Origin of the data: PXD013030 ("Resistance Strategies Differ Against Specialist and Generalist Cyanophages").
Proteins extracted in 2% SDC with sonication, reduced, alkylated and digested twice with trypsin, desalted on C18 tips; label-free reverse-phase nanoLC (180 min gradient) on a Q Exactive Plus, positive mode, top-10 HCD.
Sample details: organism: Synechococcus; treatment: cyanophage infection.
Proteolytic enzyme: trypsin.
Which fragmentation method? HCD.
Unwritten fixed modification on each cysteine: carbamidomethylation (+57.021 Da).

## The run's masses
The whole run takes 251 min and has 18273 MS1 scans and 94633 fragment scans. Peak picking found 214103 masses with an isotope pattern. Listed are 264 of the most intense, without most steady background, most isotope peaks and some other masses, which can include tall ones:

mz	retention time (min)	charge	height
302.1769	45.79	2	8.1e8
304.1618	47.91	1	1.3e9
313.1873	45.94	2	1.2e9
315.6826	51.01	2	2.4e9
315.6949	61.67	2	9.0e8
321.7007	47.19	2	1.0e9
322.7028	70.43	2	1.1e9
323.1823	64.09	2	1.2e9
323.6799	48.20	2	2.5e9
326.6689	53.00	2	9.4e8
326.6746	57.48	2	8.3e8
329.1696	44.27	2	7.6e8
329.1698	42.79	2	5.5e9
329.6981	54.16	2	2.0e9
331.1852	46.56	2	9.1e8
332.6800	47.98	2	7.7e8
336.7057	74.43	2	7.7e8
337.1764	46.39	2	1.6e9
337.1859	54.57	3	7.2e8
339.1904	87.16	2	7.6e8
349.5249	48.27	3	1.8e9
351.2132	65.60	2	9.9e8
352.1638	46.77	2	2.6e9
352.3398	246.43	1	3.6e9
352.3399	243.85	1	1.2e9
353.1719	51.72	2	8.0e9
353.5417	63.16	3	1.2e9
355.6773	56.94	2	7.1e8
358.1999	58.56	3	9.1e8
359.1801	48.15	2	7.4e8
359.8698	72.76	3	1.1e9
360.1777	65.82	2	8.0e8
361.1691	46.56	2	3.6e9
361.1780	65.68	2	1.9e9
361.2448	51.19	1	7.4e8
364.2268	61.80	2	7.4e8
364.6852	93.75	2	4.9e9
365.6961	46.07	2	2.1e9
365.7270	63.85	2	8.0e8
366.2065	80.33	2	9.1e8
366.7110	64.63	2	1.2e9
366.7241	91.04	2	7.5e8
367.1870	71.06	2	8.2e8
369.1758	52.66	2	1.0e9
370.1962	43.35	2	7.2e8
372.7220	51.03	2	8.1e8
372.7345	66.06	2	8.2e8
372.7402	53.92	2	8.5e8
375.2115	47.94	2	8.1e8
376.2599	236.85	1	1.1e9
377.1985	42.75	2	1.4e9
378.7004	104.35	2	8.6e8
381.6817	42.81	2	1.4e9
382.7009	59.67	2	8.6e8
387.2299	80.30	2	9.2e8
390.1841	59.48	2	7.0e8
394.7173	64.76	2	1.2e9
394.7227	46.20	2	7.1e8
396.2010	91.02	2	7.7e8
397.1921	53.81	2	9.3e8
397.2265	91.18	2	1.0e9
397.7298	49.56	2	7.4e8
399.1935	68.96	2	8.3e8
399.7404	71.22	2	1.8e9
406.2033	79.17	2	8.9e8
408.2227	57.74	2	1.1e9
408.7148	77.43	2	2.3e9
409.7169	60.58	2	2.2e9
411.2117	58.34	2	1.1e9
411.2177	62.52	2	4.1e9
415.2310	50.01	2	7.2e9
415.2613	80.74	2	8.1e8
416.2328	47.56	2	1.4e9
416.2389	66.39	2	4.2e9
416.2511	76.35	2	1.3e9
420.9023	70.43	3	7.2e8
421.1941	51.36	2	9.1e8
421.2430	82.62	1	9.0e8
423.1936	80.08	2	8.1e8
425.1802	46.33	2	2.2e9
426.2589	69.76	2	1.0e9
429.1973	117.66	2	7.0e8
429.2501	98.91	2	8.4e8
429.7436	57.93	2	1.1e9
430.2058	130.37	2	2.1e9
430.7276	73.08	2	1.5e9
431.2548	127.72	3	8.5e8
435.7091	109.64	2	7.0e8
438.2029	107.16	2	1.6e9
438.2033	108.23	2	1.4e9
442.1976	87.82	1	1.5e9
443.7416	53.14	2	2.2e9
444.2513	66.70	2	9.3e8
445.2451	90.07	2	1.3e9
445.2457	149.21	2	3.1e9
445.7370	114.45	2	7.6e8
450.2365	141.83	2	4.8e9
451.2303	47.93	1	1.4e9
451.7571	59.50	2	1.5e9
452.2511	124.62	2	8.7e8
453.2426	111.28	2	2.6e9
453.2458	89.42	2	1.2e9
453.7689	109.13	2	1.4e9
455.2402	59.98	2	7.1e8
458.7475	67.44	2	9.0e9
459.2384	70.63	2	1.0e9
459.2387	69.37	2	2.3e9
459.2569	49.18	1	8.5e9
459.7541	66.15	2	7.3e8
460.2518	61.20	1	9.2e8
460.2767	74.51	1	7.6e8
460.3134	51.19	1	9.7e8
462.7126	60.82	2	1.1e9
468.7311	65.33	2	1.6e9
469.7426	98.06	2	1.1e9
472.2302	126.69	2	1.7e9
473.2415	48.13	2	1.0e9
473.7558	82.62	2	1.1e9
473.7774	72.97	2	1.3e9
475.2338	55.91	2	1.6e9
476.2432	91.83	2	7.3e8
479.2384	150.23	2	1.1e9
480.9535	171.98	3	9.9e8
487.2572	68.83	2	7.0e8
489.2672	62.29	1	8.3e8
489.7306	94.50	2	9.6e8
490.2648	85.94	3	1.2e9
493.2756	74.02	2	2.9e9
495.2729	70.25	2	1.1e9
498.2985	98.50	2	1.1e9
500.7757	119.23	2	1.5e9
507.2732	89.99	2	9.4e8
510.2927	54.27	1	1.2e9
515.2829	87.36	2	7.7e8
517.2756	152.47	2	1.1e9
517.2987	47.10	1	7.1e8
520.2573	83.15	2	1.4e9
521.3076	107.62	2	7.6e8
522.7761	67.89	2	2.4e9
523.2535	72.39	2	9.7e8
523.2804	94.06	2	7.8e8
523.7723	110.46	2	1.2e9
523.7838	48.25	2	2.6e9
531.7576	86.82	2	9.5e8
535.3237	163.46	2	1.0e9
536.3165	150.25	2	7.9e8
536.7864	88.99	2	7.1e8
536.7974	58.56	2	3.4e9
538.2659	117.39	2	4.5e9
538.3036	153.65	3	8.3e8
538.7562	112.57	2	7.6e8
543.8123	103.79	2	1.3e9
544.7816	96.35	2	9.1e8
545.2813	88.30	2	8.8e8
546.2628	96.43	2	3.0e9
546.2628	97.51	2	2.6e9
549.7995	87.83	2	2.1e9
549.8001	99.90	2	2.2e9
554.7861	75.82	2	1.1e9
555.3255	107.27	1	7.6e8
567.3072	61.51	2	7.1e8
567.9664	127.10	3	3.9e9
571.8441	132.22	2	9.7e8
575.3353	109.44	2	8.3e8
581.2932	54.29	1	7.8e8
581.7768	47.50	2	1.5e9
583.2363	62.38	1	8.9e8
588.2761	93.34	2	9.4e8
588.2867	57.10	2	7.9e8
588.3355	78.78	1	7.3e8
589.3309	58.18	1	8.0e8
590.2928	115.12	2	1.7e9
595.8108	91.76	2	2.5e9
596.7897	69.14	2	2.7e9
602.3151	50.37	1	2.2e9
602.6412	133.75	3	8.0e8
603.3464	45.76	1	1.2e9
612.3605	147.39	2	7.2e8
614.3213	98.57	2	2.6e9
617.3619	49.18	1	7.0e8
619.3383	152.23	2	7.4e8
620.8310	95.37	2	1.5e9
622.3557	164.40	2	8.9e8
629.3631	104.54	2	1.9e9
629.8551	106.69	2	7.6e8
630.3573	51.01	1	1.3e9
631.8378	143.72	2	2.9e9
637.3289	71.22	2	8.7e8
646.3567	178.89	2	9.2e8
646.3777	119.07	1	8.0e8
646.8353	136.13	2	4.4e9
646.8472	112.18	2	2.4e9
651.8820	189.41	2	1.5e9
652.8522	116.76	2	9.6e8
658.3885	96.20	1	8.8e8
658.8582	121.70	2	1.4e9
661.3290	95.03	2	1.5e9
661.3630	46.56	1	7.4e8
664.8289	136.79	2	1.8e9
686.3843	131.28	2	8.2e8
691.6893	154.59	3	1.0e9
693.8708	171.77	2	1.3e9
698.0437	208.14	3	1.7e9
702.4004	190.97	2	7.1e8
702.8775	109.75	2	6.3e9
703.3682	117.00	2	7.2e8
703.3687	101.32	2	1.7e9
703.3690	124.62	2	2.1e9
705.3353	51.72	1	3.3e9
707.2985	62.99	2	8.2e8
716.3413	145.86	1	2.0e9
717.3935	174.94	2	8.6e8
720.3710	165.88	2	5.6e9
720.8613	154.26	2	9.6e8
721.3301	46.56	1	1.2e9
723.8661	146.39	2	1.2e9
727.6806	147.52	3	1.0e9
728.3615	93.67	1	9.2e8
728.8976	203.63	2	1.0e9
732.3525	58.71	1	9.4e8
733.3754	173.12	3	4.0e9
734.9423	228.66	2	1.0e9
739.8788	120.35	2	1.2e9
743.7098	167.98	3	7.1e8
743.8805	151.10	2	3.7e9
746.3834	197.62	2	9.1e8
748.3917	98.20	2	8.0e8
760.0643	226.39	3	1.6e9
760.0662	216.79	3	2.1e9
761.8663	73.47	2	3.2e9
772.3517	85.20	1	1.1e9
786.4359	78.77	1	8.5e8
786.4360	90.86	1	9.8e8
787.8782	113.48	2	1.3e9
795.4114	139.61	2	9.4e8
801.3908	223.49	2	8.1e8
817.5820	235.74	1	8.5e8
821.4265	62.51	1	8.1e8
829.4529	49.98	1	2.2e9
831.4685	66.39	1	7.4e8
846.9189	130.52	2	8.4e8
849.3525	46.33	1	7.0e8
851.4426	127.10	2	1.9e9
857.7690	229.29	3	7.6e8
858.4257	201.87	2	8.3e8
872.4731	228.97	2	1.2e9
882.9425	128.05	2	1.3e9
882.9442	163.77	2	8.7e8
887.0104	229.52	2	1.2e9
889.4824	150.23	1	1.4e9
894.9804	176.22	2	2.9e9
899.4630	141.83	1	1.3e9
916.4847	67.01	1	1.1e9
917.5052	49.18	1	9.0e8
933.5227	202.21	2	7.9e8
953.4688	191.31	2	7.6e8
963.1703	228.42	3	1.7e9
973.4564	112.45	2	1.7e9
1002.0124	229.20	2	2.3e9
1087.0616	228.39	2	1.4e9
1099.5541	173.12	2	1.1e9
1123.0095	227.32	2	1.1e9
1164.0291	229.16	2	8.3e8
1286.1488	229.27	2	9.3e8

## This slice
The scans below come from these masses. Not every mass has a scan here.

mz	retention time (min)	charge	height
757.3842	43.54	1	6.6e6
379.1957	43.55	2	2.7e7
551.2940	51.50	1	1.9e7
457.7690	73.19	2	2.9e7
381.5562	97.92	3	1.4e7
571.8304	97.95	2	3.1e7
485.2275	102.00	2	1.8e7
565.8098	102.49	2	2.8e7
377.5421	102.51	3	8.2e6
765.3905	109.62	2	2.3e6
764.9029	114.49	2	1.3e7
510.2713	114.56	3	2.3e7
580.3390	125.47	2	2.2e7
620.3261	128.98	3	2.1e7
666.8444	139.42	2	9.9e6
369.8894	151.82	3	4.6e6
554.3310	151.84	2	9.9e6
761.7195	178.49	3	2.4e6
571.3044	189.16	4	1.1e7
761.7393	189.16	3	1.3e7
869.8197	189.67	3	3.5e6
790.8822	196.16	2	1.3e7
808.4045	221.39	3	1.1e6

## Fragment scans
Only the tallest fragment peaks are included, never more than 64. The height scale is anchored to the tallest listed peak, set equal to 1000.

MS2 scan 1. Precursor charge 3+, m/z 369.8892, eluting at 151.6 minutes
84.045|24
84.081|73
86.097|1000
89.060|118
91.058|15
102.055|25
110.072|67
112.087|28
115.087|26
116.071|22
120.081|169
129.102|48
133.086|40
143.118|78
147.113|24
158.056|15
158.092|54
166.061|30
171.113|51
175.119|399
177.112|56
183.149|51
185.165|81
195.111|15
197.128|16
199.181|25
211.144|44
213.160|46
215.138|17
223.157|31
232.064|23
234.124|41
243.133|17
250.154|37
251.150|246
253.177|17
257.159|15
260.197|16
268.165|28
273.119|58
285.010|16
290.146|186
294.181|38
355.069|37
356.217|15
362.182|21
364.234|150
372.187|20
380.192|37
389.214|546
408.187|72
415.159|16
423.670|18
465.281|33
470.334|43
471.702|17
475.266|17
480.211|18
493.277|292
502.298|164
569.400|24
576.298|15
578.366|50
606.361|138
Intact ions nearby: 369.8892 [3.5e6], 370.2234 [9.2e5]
Peaks accounted for: 84.045 = E-H2O immonium | 86.097 = L/I immonium | 102.055 = E immonium | 110.072 = H immonium | 112.087 = R-NH3 immonium | 158.092 = y_1-NH3 | 175.119 = y_1 | 185.165 = int. LV-CO | 195.111 = y_3^2 | 213.160 = int. LV | 215.138 = int. LE-CO | 223.157 = a_2 | 243.133 = int. LE | 251.150 = b_2 | 273.119 = y_2-NH3 | 290.146 = y_2 | 356.217 = int. LEI | 362.182 = int. HLE-H2O | 364.234 = b_3 | 372.187 = y_3-NH3 | 380.192 = int. HLE | 389.214 = y_3 | 465.281 = a_4 | 475.266 = b_4-H2O | 493.277 = b_4 | 502.298 = y_4 | 578.366 = a_5 | 606.361 = b_5
Ranked matches: {"LHLEILVDR": "very strong, 99%"}

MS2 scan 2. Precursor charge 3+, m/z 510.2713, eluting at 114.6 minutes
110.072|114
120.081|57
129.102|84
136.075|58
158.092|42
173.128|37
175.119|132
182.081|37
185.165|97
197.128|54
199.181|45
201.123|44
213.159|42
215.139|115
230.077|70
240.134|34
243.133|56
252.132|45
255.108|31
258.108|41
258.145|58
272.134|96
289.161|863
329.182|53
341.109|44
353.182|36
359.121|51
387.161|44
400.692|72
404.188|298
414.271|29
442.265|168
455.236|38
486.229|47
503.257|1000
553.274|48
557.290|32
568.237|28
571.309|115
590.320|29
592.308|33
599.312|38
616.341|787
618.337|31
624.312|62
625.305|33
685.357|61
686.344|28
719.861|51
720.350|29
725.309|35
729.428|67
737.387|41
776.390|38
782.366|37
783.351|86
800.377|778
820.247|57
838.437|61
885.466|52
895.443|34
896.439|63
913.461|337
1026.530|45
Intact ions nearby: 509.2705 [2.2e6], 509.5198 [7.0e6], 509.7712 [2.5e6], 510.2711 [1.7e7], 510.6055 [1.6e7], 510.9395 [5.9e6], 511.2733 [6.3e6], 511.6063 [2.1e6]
Peaks accounted for: 158.092 = y_1-NH3 | 175.119 = y_1 | 185.165 = int. IV-CO | 213.159 = int. IV | 215.139 = int. IE-CO | 230.077 = int. ND | 240.134 = b_2-H2O | 243.133 = int. IE | 252.132 = y_4^2 | 258.145 = b_2 | 272.134 = y_2-NH3 | 289.161 = y_2 | 329.182 = b_3 | 341.109 = int. END-H2O | 359.121 = int. END | 387.161 = y_3-NH3 | 400.692 = b_7^2 | 404.188 = y_3 | 414.271 = a_4 | 442.265 = b_4 | 486.229 = y_4-NH3 | 503.257 = y_4 | 571.309 = b_5 | 599.312 = y_5-NH3 | 616.341 = y_5 | 685.357 = b_6 | 729.428 = y_6 | 782.366 = b_7-H2O | 783.351 = b_7-NH3 | 800.377 = b_7 | 885.466 = a_8 | 895.443 = b_8-H2O | 896.439 = b_8-NH3 | 913.461 = b_8
Ranked matches: {"KEAIENDLIVDNR": "moderate, 65%", "KEALENDLIVDNR": "very weak, 30%"}

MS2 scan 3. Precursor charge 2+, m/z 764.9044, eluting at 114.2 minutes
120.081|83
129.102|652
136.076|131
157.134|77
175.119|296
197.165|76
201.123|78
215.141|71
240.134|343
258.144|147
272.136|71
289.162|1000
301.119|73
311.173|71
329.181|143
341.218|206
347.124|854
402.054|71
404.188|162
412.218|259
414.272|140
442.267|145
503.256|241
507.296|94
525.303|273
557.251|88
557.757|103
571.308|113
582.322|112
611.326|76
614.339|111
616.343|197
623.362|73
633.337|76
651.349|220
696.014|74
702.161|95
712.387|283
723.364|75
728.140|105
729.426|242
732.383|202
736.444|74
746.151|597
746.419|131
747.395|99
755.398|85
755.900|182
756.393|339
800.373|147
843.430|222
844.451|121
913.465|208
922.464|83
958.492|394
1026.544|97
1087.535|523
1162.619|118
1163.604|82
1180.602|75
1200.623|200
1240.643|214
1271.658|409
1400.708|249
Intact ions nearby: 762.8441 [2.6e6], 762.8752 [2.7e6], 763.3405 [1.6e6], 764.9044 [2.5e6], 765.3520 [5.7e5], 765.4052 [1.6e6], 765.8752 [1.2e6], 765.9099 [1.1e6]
Peaks accounted for: 175.119 = y_1 | 240.134 = b_2-H2O | 258.144 = b_2 | 272.136 = y_2-NH3 | 289.162 = y_2 | 311.173 = b_3-H2O | 329.181 = b_3 | 404.188 = y_3 | 414.272 = a_4 | 442.267 = b_4 | 503.256 = y_4 | 571.308 = b_5 | 616.343 = y_5 | 729.426 = y_6 | 755.900 = prec-H2O^2 | 756.393 = prec-NH3^2 | 800.373 = b_7 | 844.451 = y_7 | 913.465 = b_8 | 958.492 = y_8 | 1026.544 = b_9 | 1087.535 = y_9 | 1200.623 = y_10 | 1240.643 = b_11 | 1271.658 = y_11 | 1400.708 = y_12
Ranked matches: {"KEAIENDLIVDNR": "moderate, 65%", "KEALENDLIVDNR": "very weak, 30%"}

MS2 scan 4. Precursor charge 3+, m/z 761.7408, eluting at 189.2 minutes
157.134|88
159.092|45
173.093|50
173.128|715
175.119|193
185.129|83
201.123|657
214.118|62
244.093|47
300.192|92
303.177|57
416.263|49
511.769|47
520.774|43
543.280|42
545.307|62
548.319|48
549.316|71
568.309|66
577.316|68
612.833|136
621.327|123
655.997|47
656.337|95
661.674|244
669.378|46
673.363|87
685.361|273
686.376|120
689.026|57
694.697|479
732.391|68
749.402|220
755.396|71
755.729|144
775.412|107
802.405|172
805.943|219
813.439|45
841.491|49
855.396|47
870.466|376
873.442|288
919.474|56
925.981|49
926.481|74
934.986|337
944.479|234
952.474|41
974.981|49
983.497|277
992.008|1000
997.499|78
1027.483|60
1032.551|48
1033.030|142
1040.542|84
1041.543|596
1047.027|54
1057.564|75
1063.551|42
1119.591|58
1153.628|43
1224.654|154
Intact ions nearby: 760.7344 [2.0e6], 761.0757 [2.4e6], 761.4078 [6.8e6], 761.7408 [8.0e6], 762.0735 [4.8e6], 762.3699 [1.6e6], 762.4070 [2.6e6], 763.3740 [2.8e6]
Peaks accounted for: 173.128 = a_2 | 175.119 = y_1 | 201.123 = b_2 | 214.118 = int. VN | 244.093 = int. NE | 300.192 = b_3 | 543.280 = b_5 | 549.316 = y_4 | 621.327 = y_9^2 | 661.674 = y_15^3 | 685.361 = y_10^2 | 694.697 = y_16^3 | 732.391 = y_17^3 | 749.402 = y_11^2 | 755.396 = prec-H2O^3 | 755.729 = prec-NH3^3 | 775.412 = y_6 | 805.943 = y_12^2 | 870.466 = y_13^2 | 925.981 = y_14-H2O^2 | 926.481 = y_14-NH3^2 | 934.986 = y_14^2 | 983.497 = y_15-NH3^2 | 992.008 = y_15^2 | 1033.030 = y_16-NH3^2
Ranked matches: {"SLVNEELKQYFRPEFLNR selected as M+1": "very strong, 99%"}

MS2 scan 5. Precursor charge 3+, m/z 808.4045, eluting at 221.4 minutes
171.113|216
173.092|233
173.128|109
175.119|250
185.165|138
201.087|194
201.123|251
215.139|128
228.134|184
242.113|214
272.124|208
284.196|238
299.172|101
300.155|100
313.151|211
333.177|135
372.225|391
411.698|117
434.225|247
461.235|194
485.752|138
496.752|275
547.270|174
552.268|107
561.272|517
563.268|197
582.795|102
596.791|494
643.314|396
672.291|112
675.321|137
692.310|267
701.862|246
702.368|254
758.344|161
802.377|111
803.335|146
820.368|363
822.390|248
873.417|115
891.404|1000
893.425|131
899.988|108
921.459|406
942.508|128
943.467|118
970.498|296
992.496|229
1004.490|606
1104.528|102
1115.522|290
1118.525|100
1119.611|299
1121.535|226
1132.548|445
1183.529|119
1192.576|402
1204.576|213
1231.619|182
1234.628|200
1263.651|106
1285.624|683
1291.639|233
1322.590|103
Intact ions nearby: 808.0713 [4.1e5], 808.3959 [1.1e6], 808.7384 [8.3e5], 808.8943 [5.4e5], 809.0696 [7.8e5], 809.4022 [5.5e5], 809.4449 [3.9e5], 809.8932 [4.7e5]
Peaks accounted for: 171.113 = int. VA | 173.092 = int. AE-CO | 201.087 = int. AE | 228.134 = int. VQ | 272.124 = int. AEA | 299.172 = int. AVQ | 300.155 = int. VAE | 333.177 = y_3 | 411.698 = b_6^2 | 434.225 = y_4 | 461.235 = b_7^2 | 496.752 = b_8^2 | 552.268 = b_9-H2O^2 | 561.272 = b_9^2 | 563.268 = y_5 | 596.791 = b_10^2 | 643.314 = y_12-NH3^2 | 675.321 = b_5 | 692.310 = y_6 | 803.335 = y_7-NH3 | 820.368 = y_7 | 822.390 = b_6 | 891.404 = y_8 | 921.459 = b_7 | 992.496 = b_8 | 1004.490 = y_9 | 1115.522 = y_10-NH3 | 1121.535 = b_9 | 1132.548 = y_10 | 1192.576 = b_10 | 1231.619 = y_11 | 1263.651 = a_11 | 1285.624 = y_12-NH3 | 1291.639 = b_11
Ranked matches: {"QNRFEFVAEAVQLAQEETGEK": "very strong, 98%"}

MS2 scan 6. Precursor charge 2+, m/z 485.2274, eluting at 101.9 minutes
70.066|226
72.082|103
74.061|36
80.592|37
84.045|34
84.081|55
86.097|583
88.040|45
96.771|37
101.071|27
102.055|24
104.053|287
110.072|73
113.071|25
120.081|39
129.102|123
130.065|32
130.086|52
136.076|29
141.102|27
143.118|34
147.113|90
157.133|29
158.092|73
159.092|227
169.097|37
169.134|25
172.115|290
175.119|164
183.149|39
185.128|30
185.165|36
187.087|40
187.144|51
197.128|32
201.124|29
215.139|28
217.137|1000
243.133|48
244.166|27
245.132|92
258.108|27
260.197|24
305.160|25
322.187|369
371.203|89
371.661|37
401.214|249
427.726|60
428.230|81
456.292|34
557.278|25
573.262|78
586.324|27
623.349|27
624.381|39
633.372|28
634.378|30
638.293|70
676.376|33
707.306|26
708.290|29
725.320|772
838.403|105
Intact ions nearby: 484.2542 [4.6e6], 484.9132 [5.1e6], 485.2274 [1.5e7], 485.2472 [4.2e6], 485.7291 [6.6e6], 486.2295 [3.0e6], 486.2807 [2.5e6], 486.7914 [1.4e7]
Peaks accounted for: 86.097 = L/I immonium | 88.040 = D immonium | 104.053 = M immonium | 120.081 = F immonium | 158.092 = y_1-NH3 | 175.119 = y_1 | 201.124 = int. IS | 217.137 = a_2 | 245.132 = b_2 | 305.160 = y_2-NH3 | 322.187 = y_2 | 638.293 = y_5 | 707.306 = y_6-H2O | 708.290 = y_6-NH3 | 725.320 = y_6 | 838.403 = y_7
Ranked matches: {"MISSNDFR": "very strong, 99%"}

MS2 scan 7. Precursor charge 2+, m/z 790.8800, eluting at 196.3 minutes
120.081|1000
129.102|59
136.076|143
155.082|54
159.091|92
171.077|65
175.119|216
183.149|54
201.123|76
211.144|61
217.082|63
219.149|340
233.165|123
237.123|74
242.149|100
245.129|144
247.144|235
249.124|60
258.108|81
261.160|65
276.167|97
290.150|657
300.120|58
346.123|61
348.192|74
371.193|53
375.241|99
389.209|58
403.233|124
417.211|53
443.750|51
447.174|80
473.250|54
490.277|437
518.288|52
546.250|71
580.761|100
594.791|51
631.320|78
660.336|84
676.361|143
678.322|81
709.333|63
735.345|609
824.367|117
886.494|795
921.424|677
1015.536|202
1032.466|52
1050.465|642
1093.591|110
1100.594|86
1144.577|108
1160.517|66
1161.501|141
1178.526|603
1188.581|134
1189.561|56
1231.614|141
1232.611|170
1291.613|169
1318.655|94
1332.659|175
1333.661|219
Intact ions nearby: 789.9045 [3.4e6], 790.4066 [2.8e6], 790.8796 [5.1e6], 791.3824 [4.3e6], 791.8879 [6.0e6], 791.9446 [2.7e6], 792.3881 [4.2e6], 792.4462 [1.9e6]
Peaks accounted for: none
Ranked matches: no reliable match

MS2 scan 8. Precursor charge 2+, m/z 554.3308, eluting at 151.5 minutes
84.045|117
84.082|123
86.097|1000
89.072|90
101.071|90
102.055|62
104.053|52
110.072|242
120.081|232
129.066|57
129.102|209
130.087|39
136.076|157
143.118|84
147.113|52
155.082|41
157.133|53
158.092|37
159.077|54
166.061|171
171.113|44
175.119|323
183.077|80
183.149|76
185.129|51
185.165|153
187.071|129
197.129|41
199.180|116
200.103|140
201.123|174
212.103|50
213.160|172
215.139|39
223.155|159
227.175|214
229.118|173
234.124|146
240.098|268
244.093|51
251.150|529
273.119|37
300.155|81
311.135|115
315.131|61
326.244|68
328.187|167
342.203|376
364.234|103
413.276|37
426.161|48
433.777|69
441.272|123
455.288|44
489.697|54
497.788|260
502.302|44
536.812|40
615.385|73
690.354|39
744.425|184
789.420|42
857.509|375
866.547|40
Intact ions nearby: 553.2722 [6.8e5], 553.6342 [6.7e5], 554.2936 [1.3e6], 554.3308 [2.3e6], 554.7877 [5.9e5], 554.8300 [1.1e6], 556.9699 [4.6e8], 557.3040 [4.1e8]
The same neutral mass as scan 1, in a different charge state and at about the same time. The peaks in common include that scan's b_2, b_3, y_1 and y_4.
Peaks accounted for: 84.045 = E-H2O immonium | 86.097 = L/I immonium | 102.055 = E immonium | 110.072 = H immonium | 158.092 = y_1-NH3 | 175.119 = y_1 | 223.155 = a_2 | 251.150 = b_2 | 273.119 = y_2-NH3 | 326.244 = int. ILV | 328.187 = int. LVD | 364.234 = b_3 | 441.272 = int. ILVD | 455.288 = int. EILV | 497.788 = y_8^2 | 502.302 = y_4 | 615.385 = y_5 | 744.425 = y_6 | 857.509 = y_7
Ranked matches: {"LHLEILVDR": "very strong, 99%"}

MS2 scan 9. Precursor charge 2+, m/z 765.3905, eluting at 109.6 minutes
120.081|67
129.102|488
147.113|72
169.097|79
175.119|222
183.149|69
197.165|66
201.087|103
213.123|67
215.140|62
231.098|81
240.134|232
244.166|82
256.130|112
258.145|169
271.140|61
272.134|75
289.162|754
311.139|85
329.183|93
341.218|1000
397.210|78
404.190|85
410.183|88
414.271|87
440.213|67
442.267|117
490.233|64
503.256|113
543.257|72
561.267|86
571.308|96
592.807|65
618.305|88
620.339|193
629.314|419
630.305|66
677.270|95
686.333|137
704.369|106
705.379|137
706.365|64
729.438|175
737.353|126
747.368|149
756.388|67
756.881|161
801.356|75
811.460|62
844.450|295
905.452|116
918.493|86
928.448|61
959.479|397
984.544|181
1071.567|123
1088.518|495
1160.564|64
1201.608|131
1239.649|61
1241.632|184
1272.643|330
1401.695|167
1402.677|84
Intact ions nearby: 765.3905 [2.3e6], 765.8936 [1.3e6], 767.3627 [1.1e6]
Peaks accounted for: 175.119 = y_1 | 201.087 = int. EA | 240.134 = b_2-H2O | 258.145 = b_2 | 272.134 = y_2-NH3 | 289.162 = y_2 | 329.183 = b_3 | 404.190 = y_3 | 414.271 = a_4 | 442.267 = b_4 | 503.256 = y_4 | 571.308 = b_5 | 686.333 = b_6 | 756.388 = prec-H2O^2 | 756.881 = prec-NH3^2 | 801.356 = b_7 | 844.450 = y_7 | 959.479 = y_8 | 1088.518 = y_9 | 1201.608 = y_10 | 1241.632 = b_11 | 1272.643 = y_11 | 1401.695 = y_12
Ranked matches: {"KEAIEN[Deamidated]DLIVDNR": "moderate, 75%", "KEALEN[Deamidated]DLIVDNR": "very weak, 15%"}

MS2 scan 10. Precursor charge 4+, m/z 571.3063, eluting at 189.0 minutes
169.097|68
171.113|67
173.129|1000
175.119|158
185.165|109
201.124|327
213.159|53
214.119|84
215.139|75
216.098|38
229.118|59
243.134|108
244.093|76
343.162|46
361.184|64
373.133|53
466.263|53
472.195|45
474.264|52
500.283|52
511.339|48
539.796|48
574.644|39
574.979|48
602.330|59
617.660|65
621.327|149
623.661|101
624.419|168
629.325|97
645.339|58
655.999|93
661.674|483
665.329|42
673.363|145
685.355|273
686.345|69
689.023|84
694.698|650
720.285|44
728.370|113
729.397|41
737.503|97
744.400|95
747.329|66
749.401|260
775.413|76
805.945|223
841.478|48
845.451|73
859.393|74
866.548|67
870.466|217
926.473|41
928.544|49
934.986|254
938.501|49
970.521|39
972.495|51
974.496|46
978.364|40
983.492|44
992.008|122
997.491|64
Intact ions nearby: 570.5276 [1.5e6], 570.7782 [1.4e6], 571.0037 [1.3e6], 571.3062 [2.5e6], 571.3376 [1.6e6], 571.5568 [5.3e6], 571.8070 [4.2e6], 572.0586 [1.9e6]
Peaks accounted for: 173.129 = a_2 | 175.119 = y_1 | 185.165 = int. LV-CO | 201.124 = b_2 | 213.159 = int. LV | 214.119 = int. VN | 215.139 = int. EL-CO | 216.098 = int. NE-CO | 243.134 = int. EL | 244.093 = int. NE | 343.162 = int. VNE | 373.133 = int. NEE | 466.263 = y_7^2 | 539.796 = y_8^2 | 621.327 = y_9^2 | 623.661 = y_14^3 | 661.674 = y_15^3 | 685.355 = y_10^2 | 694.698 = y_16^3 | 749.401 = y_11^2 | 775.413 = y_6 | 805.945 = y_12^2 | 870.466 = y_13^2 | 926.473 = y_14-NH3^2 | 934.986 = y_14^2 | 983.492 = y_15-NH3^2 | 992.008 = y_15^2
Ranked matches: {"SLVNEELKQYFRPEFLNR": "very strong, 99%"}

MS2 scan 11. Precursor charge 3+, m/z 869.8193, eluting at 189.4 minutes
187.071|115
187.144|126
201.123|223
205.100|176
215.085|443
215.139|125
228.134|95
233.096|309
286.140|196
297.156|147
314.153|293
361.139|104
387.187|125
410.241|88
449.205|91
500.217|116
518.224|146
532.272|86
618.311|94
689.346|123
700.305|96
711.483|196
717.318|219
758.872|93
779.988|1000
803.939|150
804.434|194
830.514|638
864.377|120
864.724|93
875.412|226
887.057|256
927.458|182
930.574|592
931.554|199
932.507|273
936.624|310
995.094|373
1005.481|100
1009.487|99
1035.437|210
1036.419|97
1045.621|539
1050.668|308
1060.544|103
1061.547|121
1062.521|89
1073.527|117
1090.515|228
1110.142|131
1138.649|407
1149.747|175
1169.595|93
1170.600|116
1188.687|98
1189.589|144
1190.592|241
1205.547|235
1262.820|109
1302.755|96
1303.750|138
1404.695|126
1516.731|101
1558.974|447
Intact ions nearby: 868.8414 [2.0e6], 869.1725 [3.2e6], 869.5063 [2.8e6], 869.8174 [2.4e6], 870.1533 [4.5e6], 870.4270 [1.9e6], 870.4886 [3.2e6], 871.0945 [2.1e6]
Peaks accounted for: none
Ranked matches: unassigned

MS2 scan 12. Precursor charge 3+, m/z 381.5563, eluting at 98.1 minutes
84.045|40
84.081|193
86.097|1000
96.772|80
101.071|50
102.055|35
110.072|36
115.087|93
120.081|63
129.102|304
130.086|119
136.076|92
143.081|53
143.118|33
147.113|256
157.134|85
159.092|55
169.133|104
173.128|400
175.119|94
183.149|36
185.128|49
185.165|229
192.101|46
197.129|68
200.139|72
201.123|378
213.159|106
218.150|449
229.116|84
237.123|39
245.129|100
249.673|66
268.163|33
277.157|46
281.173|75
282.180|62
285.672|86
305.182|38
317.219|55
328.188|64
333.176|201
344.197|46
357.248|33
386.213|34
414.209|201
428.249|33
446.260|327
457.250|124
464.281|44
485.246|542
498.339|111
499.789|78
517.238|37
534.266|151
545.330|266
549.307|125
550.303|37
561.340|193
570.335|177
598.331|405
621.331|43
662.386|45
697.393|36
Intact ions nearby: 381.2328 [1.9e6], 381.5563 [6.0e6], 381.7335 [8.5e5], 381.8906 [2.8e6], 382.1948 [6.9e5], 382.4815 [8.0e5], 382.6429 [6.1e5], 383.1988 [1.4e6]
Peaks accounted for: 84.045 = E-H2O immonium | 84.081 = K-NH3 immonium | 86.097 = L/I immonium | 102.055 = E immonium | 129.102 = y_1-H2O | 130.086 = y_1-NH3 | 147.113 = y_1 | 157.134 = int. AL-CO | 185.128 = int. AL | 185.165 = int. LV-CO | 200.139 = y_2-H2O | 201.123 = y_2-NH3 | 213.159 = int. LV | 218.150 = y_2 | 229.116 = int. LD | 328.188 = int. VLD | 333.176 = y_3 | 386.213 = a_4 | 414.209 = b_4 | 428.249 = y_4-H2O | 446.260 = y_4 | 457.250 = a_5 | 485.246 = b_5 | 545.330 = y_5 | 570.335 = a_6 | 598.331 = b_6 | 697.393 = b_7
Ranked matches: {"GRAEALVLDAK": "very strong, 99%"}

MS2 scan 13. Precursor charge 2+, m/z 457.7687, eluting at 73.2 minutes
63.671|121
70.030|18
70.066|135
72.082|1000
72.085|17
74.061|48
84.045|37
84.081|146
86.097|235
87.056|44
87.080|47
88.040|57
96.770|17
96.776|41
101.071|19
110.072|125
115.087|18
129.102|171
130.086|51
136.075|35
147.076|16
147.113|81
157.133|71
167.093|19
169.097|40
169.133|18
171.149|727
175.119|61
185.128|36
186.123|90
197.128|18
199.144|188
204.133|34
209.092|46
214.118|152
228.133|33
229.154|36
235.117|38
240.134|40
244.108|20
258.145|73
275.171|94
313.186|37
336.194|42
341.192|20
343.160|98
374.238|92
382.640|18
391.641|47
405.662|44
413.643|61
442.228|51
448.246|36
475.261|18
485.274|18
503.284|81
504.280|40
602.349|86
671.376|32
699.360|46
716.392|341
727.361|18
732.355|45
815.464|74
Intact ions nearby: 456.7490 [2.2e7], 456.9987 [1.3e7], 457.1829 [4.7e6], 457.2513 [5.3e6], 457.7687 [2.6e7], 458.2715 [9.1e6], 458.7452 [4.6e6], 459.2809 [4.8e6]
Peaks accounted for: 72.082 = V immonium | 84.045 = E-H2O immonium | 84.081 = K-NH3 immonium | 87.056 = N immonium | 101.071 = Q immonium | 129.102 = y_1-H2O | 130.086 = y_1-NH3 | 147.113 = y_1 | 171.149 = a_2 | 186.123 = int. VN-CO | 199.144 = b_2 | 214.118 = int. VN | 228.133 = int. VQ | 258.145 = y_2-NH3 | 275.171 = y_2 | 313.186 = b_3 | 343.160 = int. NVE | 374.238 = y_3 | 442.228 = int. VNVE | 485.274 = y_4-H2O | 503.284 = y_4 | 602.349 = y_5 | 699.360 = y_6-NH3 | 716.392 = y_6 | 815.464 = y_7
Ranked matches: {"VVNVEVQK": "very strong, 99%"}

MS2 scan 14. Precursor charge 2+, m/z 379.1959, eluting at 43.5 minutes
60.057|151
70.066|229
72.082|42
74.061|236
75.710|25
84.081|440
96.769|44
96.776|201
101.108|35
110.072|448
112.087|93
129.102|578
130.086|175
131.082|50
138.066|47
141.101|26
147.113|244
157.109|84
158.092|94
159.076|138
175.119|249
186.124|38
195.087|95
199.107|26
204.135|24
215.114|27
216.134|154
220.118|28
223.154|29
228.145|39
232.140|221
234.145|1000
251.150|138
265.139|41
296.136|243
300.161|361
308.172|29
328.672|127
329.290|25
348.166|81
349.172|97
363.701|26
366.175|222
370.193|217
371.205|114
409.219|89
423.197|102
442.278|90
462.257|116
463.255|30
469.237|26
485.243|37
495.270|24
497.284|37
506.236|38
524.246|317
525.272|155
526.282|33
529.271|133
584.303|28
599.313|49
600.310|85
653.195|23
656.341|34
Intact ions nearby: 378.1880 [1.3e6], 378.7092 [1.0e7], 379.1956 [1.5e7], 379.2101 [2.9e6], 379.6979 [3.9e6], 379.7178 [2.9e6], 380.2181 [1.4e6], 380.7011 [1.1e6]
Peaks accounted for: 74.061 = a_1 | 84.081 = K-NH3 immonium | 101.108 = K immonium | 110.072 = H immonium | 129.102 = y_1-H2O | 130.086 = y_1-NH3 | 131.082 = a_2 | 147.113 = y_1 | 159.076 = b_2 | 195.087 = int. GH | 216.134 = y_2-H2O | 223.154 = int. HL-CO | 234.145 = y_2 | 251.150 = int. HL | 296.136 = b_3 | 300.161 = y_5^2 | 308.172 = int. GHL | 328.672 = y_6^2 | 349.172 = y_3 | 366.175 = int. HLD | 370.193 = prec-H2O^2 | 409.219 = b_4 | 423.197 = int. GHLD | 462.257 = y_4 | 506.236 = b_5-H2O | 524.246 = b_5 | 599.313 = y_5 | 656.341 = y_6
Ranked matches: {"TGHLDSK": "very strong, 99%"}

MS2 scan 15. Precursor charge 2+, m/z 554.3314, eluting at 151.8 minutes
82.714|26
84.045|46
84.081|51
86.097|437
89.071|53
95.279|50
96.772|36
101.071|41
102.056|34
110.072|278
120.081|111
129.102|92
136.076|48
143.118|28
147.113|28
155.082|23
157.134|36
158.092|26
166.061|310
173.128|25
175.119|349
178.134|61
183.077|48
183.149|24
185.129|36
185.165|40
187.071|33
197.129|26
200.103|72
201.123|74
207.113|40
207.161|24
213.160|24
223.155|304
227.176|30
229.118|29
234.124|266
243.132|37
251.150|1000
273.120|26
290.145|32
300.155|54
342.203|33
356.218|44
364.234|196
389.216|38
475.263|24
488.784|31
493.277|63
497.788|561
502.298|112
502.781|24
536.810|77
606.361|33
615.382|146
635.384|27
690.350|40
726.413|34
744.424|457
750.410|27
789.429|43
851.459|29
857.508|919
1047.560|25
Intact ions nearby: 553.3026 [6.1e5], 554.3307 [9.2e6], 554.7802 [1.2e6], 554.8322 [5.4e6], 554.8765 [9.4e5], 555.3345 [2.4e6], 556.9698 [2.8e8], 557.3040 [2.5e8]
The same precursor as scan 8 and at about the same time. Recurring here: scan 8's b_2, b_3, y_1, y_4, y_5, y_6, y_7 and y_8^2.
Peaks accounted for: 84.045 = E-H2O immonium | 86.097 = L/I immonium | 102.056 = E immonium | 110.072 = H immonium | 158.092 = y_1-NH3 | 175.119 = y_1 | 185.165 = int. LV-CO | 213.160 = int. LV | 223.155 = a_2 | 227.176 = int. IL | 243.132 = int. LE | 251.150 = b_2 | 273.120 = y_2-NH3 | 290.145 = y_2 | 356.218 = int. LEI | 364.234 = b_3 | 389.216 = y_3 | 475.263 = b_4-H2O | 488.784 = y_8-H2O^2 | 493.277 = b_4 | 497.788 = y_8^2 | 502.298 = y_4 | 606.361 = b_5 | 615.382 = y_5 | 726.413 = y_6-H2O | 744.424 = y_6 | 857.508 = y_7
Ranked matches: {"LHLEILVDR": "very strong, 99%"}

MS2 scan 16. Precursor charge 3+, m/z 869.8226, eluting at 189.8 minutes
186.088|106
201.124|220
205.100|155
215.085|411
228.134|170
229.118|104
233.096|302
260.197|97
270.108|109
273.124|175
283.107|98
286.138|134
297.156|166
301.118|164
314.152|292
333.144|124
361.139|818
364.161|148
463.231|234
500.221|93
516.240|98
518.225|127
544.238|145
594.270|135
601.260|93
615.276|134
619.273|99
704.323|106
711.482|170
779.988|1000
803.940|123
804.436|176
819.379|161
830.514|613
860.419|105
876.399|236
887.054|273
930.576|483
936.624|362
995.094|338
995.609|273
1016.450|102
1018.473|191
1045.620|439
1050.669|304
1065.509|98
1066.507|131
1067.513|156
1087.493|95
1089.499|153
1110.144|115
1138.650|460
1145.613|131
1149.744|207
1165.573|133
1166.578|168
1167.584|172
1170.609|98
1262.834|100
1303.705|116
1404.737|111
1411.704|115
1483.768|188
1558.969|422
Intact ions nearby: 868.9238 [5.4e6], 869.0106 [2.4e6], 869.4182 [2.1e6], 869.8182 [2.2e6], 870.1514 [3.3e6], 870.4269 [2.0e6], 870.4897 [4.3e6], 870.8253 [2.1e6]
Peaks accounted for: none
Ranked matches: no confident match

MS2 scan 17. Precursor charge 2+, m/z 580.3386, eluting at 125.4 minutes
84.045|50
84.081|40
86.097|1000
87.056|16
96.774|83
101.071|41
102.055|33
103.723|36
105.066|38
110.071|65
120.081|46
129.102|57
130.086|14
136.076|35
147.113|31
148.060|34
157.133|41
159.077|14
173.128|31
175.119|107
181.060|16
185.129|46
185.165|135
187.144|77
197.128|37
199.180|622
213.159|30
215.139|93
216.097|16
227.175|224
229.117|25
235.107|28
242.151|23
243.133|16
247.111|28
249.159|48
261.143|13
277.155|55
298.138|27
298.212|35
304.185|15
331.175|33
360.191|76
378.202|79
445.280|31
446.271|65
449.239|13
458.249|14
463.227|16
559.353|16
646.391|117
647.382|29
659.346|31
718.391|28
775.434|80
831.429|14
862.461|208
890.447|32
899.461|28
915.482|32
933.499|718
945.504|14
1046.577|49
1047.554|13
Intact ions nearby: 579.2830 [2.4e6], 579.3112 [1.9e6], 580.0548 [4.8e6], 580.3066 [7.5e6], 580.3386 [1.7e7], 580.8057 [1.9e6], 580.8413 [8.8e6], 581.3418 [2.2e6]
Peaks accounted for: 84.045 = E-H2O immonium | 86.097 = L/I immonium | 102.055 = E immonium | 157.133 = int. IA-CO | 159.077 = int. AS | 175.119 = y_1 | 185.129 = int. IA | 199.180 = a_2 | 227.175 = b_2 | 298.212 = b_3 | 446.271 = y_4 | 458.249 = y_9-H2O^2 | 559.353 = y_5 | 646.391 = y_6 | 775.434 = y_7 | 862.461 = y_8 | 915.482 = y_9-H2O | 933.499 = y_9 | 1046.577 = y_10
Ranked matches: {"IIASESISAIR": "very strong, 99%"}

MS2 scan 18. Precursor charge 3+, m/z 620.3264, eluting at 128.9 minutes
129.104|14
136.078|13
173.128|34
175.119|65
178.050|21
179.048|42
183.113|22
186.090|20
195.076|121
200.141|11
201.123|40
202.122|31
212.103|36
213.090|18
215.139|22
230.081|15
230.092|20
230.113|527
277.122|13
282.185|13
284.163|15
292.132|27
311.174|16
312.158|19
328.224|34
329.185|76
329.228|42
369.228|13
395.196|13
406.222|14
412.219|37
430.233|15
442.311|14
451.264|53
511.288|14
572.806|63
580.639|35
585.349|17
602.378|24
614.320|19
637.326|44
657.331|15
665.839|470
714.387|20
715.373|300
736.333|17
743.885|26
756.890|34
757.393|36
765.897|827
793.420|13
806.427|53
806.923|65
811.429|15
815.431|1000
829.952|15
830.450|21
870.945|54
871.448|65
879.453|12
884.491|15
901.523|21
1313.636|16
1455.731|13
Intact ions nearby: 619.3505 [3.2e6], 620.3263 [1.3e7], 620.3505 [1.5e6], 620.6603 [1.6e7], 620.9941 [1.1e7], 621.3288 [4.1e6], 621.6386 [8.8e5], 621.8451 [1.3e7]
Peaks accounted for: 173.128 = int. VT-CO | 175.119 = y_1 | 183.113 = int. VT-H2O | 201.123 = int. VT | 202.122 = a_2 | 212.103 = b_2-H2O | 213.090 = b_2-NH3 | 230.113 = b_2 | 311.174 = b_3-H2O | 312.158 = b_3-NH3 | 329.185 = b_3 | 412.219 = b_4-H2O | 430.233 = b_4 | 451.264 = y_8^2 | 511.288 = b_5-H2O | 572.806 = y_10^2 | 585.349 = y_5-NH3 | 602.378 = y_5 | 614.320 = prec-H2O^3 | 637.326 = y_11^2 | 657.331 = y_12-NH3^2 | 665.839 = y_12^2 | 714.387 = y_6-NH3 | 756.890 = y_14-H2O^2 | 757.393 = y_14-H2O^2+i | 765.897 = y_14^2 | 806.427 = y_15-H2O^2 | 806.923 = y_15-NH3^2 | 815.431 = y_15^2 | 870.945 = y_16-NH3^2 | 871.448 = y_16-NH3^2+i | 879.453 = y_16^2 | 884.491 = y_8-NH3 | 901.523 = y_8 | 1313.636 = y_12-NH3
Ranked matches: {"TQVTVGENEGIESALRR": "very strong, 99%"}

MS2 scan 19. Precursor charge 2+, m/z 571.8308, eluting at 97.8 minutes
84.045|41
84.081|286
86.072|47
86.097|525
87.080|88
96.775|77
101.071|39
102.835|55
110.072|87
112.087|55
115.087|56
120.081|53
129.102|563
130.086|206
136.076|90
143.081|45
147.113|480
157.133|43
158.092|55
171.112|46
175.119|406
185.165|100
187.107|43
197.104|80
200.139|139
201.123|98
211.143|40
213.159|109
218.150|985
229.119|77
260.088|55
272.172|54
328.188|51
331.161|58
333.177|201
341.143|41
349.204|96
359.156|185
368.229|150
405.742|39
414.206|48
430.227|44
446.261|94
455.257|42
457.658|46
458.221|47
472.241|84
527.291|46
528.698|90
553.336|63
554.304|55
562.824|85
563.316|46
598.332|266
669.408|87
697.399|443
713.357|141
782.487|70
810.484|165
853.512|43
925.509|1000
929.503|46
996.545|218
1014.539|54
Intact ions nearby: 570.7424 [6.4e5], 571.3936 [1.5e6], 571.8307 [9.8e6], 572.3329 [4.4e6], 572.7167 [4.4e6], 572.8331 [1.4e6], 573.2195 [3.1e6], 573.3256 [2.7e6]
The same neutral mass as scan 12, at another charge and at about the same time. Recurring here: scan 12's b_4, b_6, b_7, y_1, y_2, y_3 and y_4.
Peaks accounted for: 84.045 = E-H2O immonium | 84.081 = K-NH3 immonium | 86.097 = L/I immonium | 112.087 = R-NH3 immonium | 129.102 = y_1-H2O | 130.086 = y_1-NH3 | 147.113 = y_1 | 185.165 = int. LV-CO | 197.104 = b_2-NH3 | 200.139 = y_2-H2O | 201.123 = y_2-NH3 | 213.159 = int. LV | 218.150 = y_2 | 229.119 = int. LD | 328.188 = int. VLD | 333.177 = y_3 | 349.204 = b_7^2 | 405.742 = b_8^2 | 414.206 = b_4 | 446.261 = y_4 | 562.824 = prec-H2O^2 | 563.316 = prec-NH3^2 | 598.332 = b_6 | 669.408 = a_7 | 697.399 = b_7 | 782.487 = a_8 | 810.484 = b_8 | 925.509 = b_9 | 996.545 = b_10
Ranked matches: {"GRAEALVLDAK": "very strong, 99%"}

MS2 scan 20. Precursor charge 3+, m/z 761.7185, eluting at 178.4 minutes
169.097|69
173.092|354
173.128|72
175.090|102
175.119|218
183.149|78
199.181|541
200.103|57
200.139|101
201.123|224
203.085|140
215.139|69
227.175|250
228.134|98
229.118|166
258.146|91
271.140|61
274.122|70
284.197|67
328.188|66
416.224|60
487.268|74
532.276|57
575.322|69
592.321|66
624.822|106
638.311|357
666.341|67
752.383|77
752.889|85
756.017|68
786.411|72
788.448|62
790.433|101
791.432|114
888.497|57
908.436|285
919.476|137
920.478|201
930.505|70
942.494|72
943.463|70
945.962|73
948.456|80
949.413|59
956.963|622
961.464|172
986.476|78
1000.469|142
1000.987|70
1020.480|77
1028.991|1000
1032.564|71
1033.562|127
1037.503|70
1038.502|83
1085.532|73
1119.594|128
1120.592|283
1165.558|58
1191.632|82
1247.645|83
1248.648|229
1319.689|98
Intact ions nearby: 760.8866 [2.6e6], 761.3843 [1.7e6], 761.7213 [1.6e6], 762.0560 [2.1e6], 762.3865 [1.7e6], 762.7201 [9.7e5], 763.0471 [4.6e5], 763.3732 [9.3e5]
Peaks accounted for: 175.119 = y_1 | 199.181 = a_2 | 227.175 = b_2 | 258.146 = int. IGS | 284.197 = b_3 | 908.436 = y_17^2 | 930.505 = y_9 | 948.456 = y_18-NH3^2 | 956.963 = y_18^2 | 1020.480 = y_20-NH3^2 | 1028.991 = y_20^2 | 1085.532 = y_21^2
Ranked matches: {"LIGSPPGYVGFNEGGQLTEAVR, carrying a sodium ion in place of a proton (+21.982 Da) at an undetermined site": "weak, 40%"}

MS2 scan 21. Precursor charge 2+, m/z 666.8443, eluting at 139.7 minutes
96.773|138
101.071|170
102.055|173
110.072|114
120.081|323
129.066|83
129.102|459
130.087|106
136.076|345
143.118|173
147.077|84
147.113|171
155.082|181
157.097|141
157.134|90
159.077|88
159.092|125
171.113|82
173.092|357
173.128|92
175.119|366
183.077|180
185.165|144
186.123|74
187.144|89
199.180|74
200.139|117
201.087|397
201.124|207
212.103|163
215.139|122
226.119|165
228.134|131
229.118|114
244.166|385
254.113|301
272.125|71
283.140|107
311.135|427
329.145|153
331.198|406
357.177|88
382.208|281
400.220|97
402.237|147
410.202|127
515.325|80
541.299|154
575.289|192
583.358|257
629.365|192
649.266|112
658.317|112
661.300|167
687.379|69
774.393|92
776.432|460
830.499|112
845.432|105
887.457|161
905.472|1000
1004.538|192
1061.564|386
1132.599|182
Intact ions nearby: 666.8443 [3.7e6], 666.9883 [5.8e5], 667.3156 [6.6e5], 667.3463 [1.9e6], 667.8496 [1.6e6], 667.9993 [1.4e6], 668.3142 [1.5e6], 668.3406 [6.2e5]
Peaks accounted for: none
Ranked matches: none found

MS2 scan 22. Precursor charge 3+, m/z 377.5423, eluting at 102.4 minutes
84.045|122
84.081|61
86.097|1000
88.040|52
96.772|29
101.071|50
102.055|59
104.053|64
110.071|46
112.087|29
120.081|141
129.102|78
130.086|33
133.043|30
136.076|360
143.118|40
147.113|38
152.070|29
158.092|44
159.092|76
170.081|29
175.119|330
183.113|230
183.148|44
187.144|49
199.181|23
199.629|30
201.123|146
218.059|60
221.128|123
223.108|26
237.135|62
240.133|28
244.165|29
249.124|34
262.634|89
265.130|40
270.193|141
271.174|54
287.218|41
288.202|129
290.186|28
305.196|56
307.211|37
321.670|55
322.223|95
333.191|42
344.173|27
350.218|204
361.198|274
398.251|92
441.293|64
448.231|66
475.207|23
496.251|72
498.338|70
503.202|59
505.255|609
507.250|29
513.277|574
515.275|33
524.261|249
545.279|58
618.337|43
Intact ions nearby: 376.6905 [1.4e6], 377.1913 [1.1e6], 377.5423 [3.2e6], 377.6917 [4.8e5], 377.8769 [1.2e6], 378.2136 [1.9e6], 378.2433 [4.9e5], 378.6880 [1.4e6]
Peaks accounted for: 84.045 = Q-NH3 immonium | 86.097 = L/I immonium | 88.040 = D immonium | 101.071 = Q immonium | 112.087 = R-NH3 immonium | 133.043 = C(cam) immonium | 158.092 = y_1-NH3 | 175.119 = y_1 | 199.629 = b_3^2 | 218.059 = int. GC | 270.193 = b_2 | 271.174 = y_2-NH3 | 288.202 = y_2 | 333.191 = b_6-H2O^2 | 398.251 = b_3 | 448.231 = y_3 | 496.251 = b_4-NH3 | 505.255 = y_4 | 513.277 = b_4 | 618.337 = y_5
Ranked matches: {"RLQDIGCLR": "very strong, 99%"}

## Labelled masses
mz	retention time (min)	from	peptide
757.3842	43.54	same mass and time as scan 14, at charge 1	TGHLDSK
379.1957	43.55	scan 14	TGHLDSK
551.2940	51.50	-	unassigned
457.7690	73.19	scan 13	VVNVEVQK
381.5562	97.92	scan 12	GRAEALVLDAK
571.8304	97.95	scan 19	GRAEALVLDAK
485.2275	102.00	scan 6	MISSNDFR
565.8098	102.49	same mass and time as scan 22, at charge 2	RLQDIGCLR
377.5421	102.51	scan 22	RLQDIGCLR
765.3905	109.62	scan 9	KEAIEN[Deamidated]DLIVDNR (I or L uncertain)
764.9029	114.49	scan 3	KEAIENDLIVDNR (I or L uncertain)
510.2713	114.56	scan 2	KEAIENDLIVDNR (I or L uncertain)
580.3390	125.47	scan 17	IIASESISAIR
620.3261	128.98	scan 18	TQVTVGENEGIESALRR
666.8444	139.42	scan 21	unassigned
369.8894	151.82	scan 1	LHLEILVDR
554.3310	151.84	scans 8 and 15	LHLEILVDR
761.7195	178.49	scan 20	LIGSPPGYVGFNEGGQLTEAVR and a sodium ion in place of a proton (+21.982 Da), position not fixed by the fragments (only a guess)
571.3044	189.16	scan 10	SLVNEELKQYFRPEFLNR
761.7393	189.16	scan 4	SLVNEELKQYFRPEFLNR selected as M+1
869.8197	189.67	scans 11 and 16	unassigned
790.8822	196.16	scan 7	unassigned
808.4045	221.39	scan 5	QNRFEFVAEAVQLAQEETGEK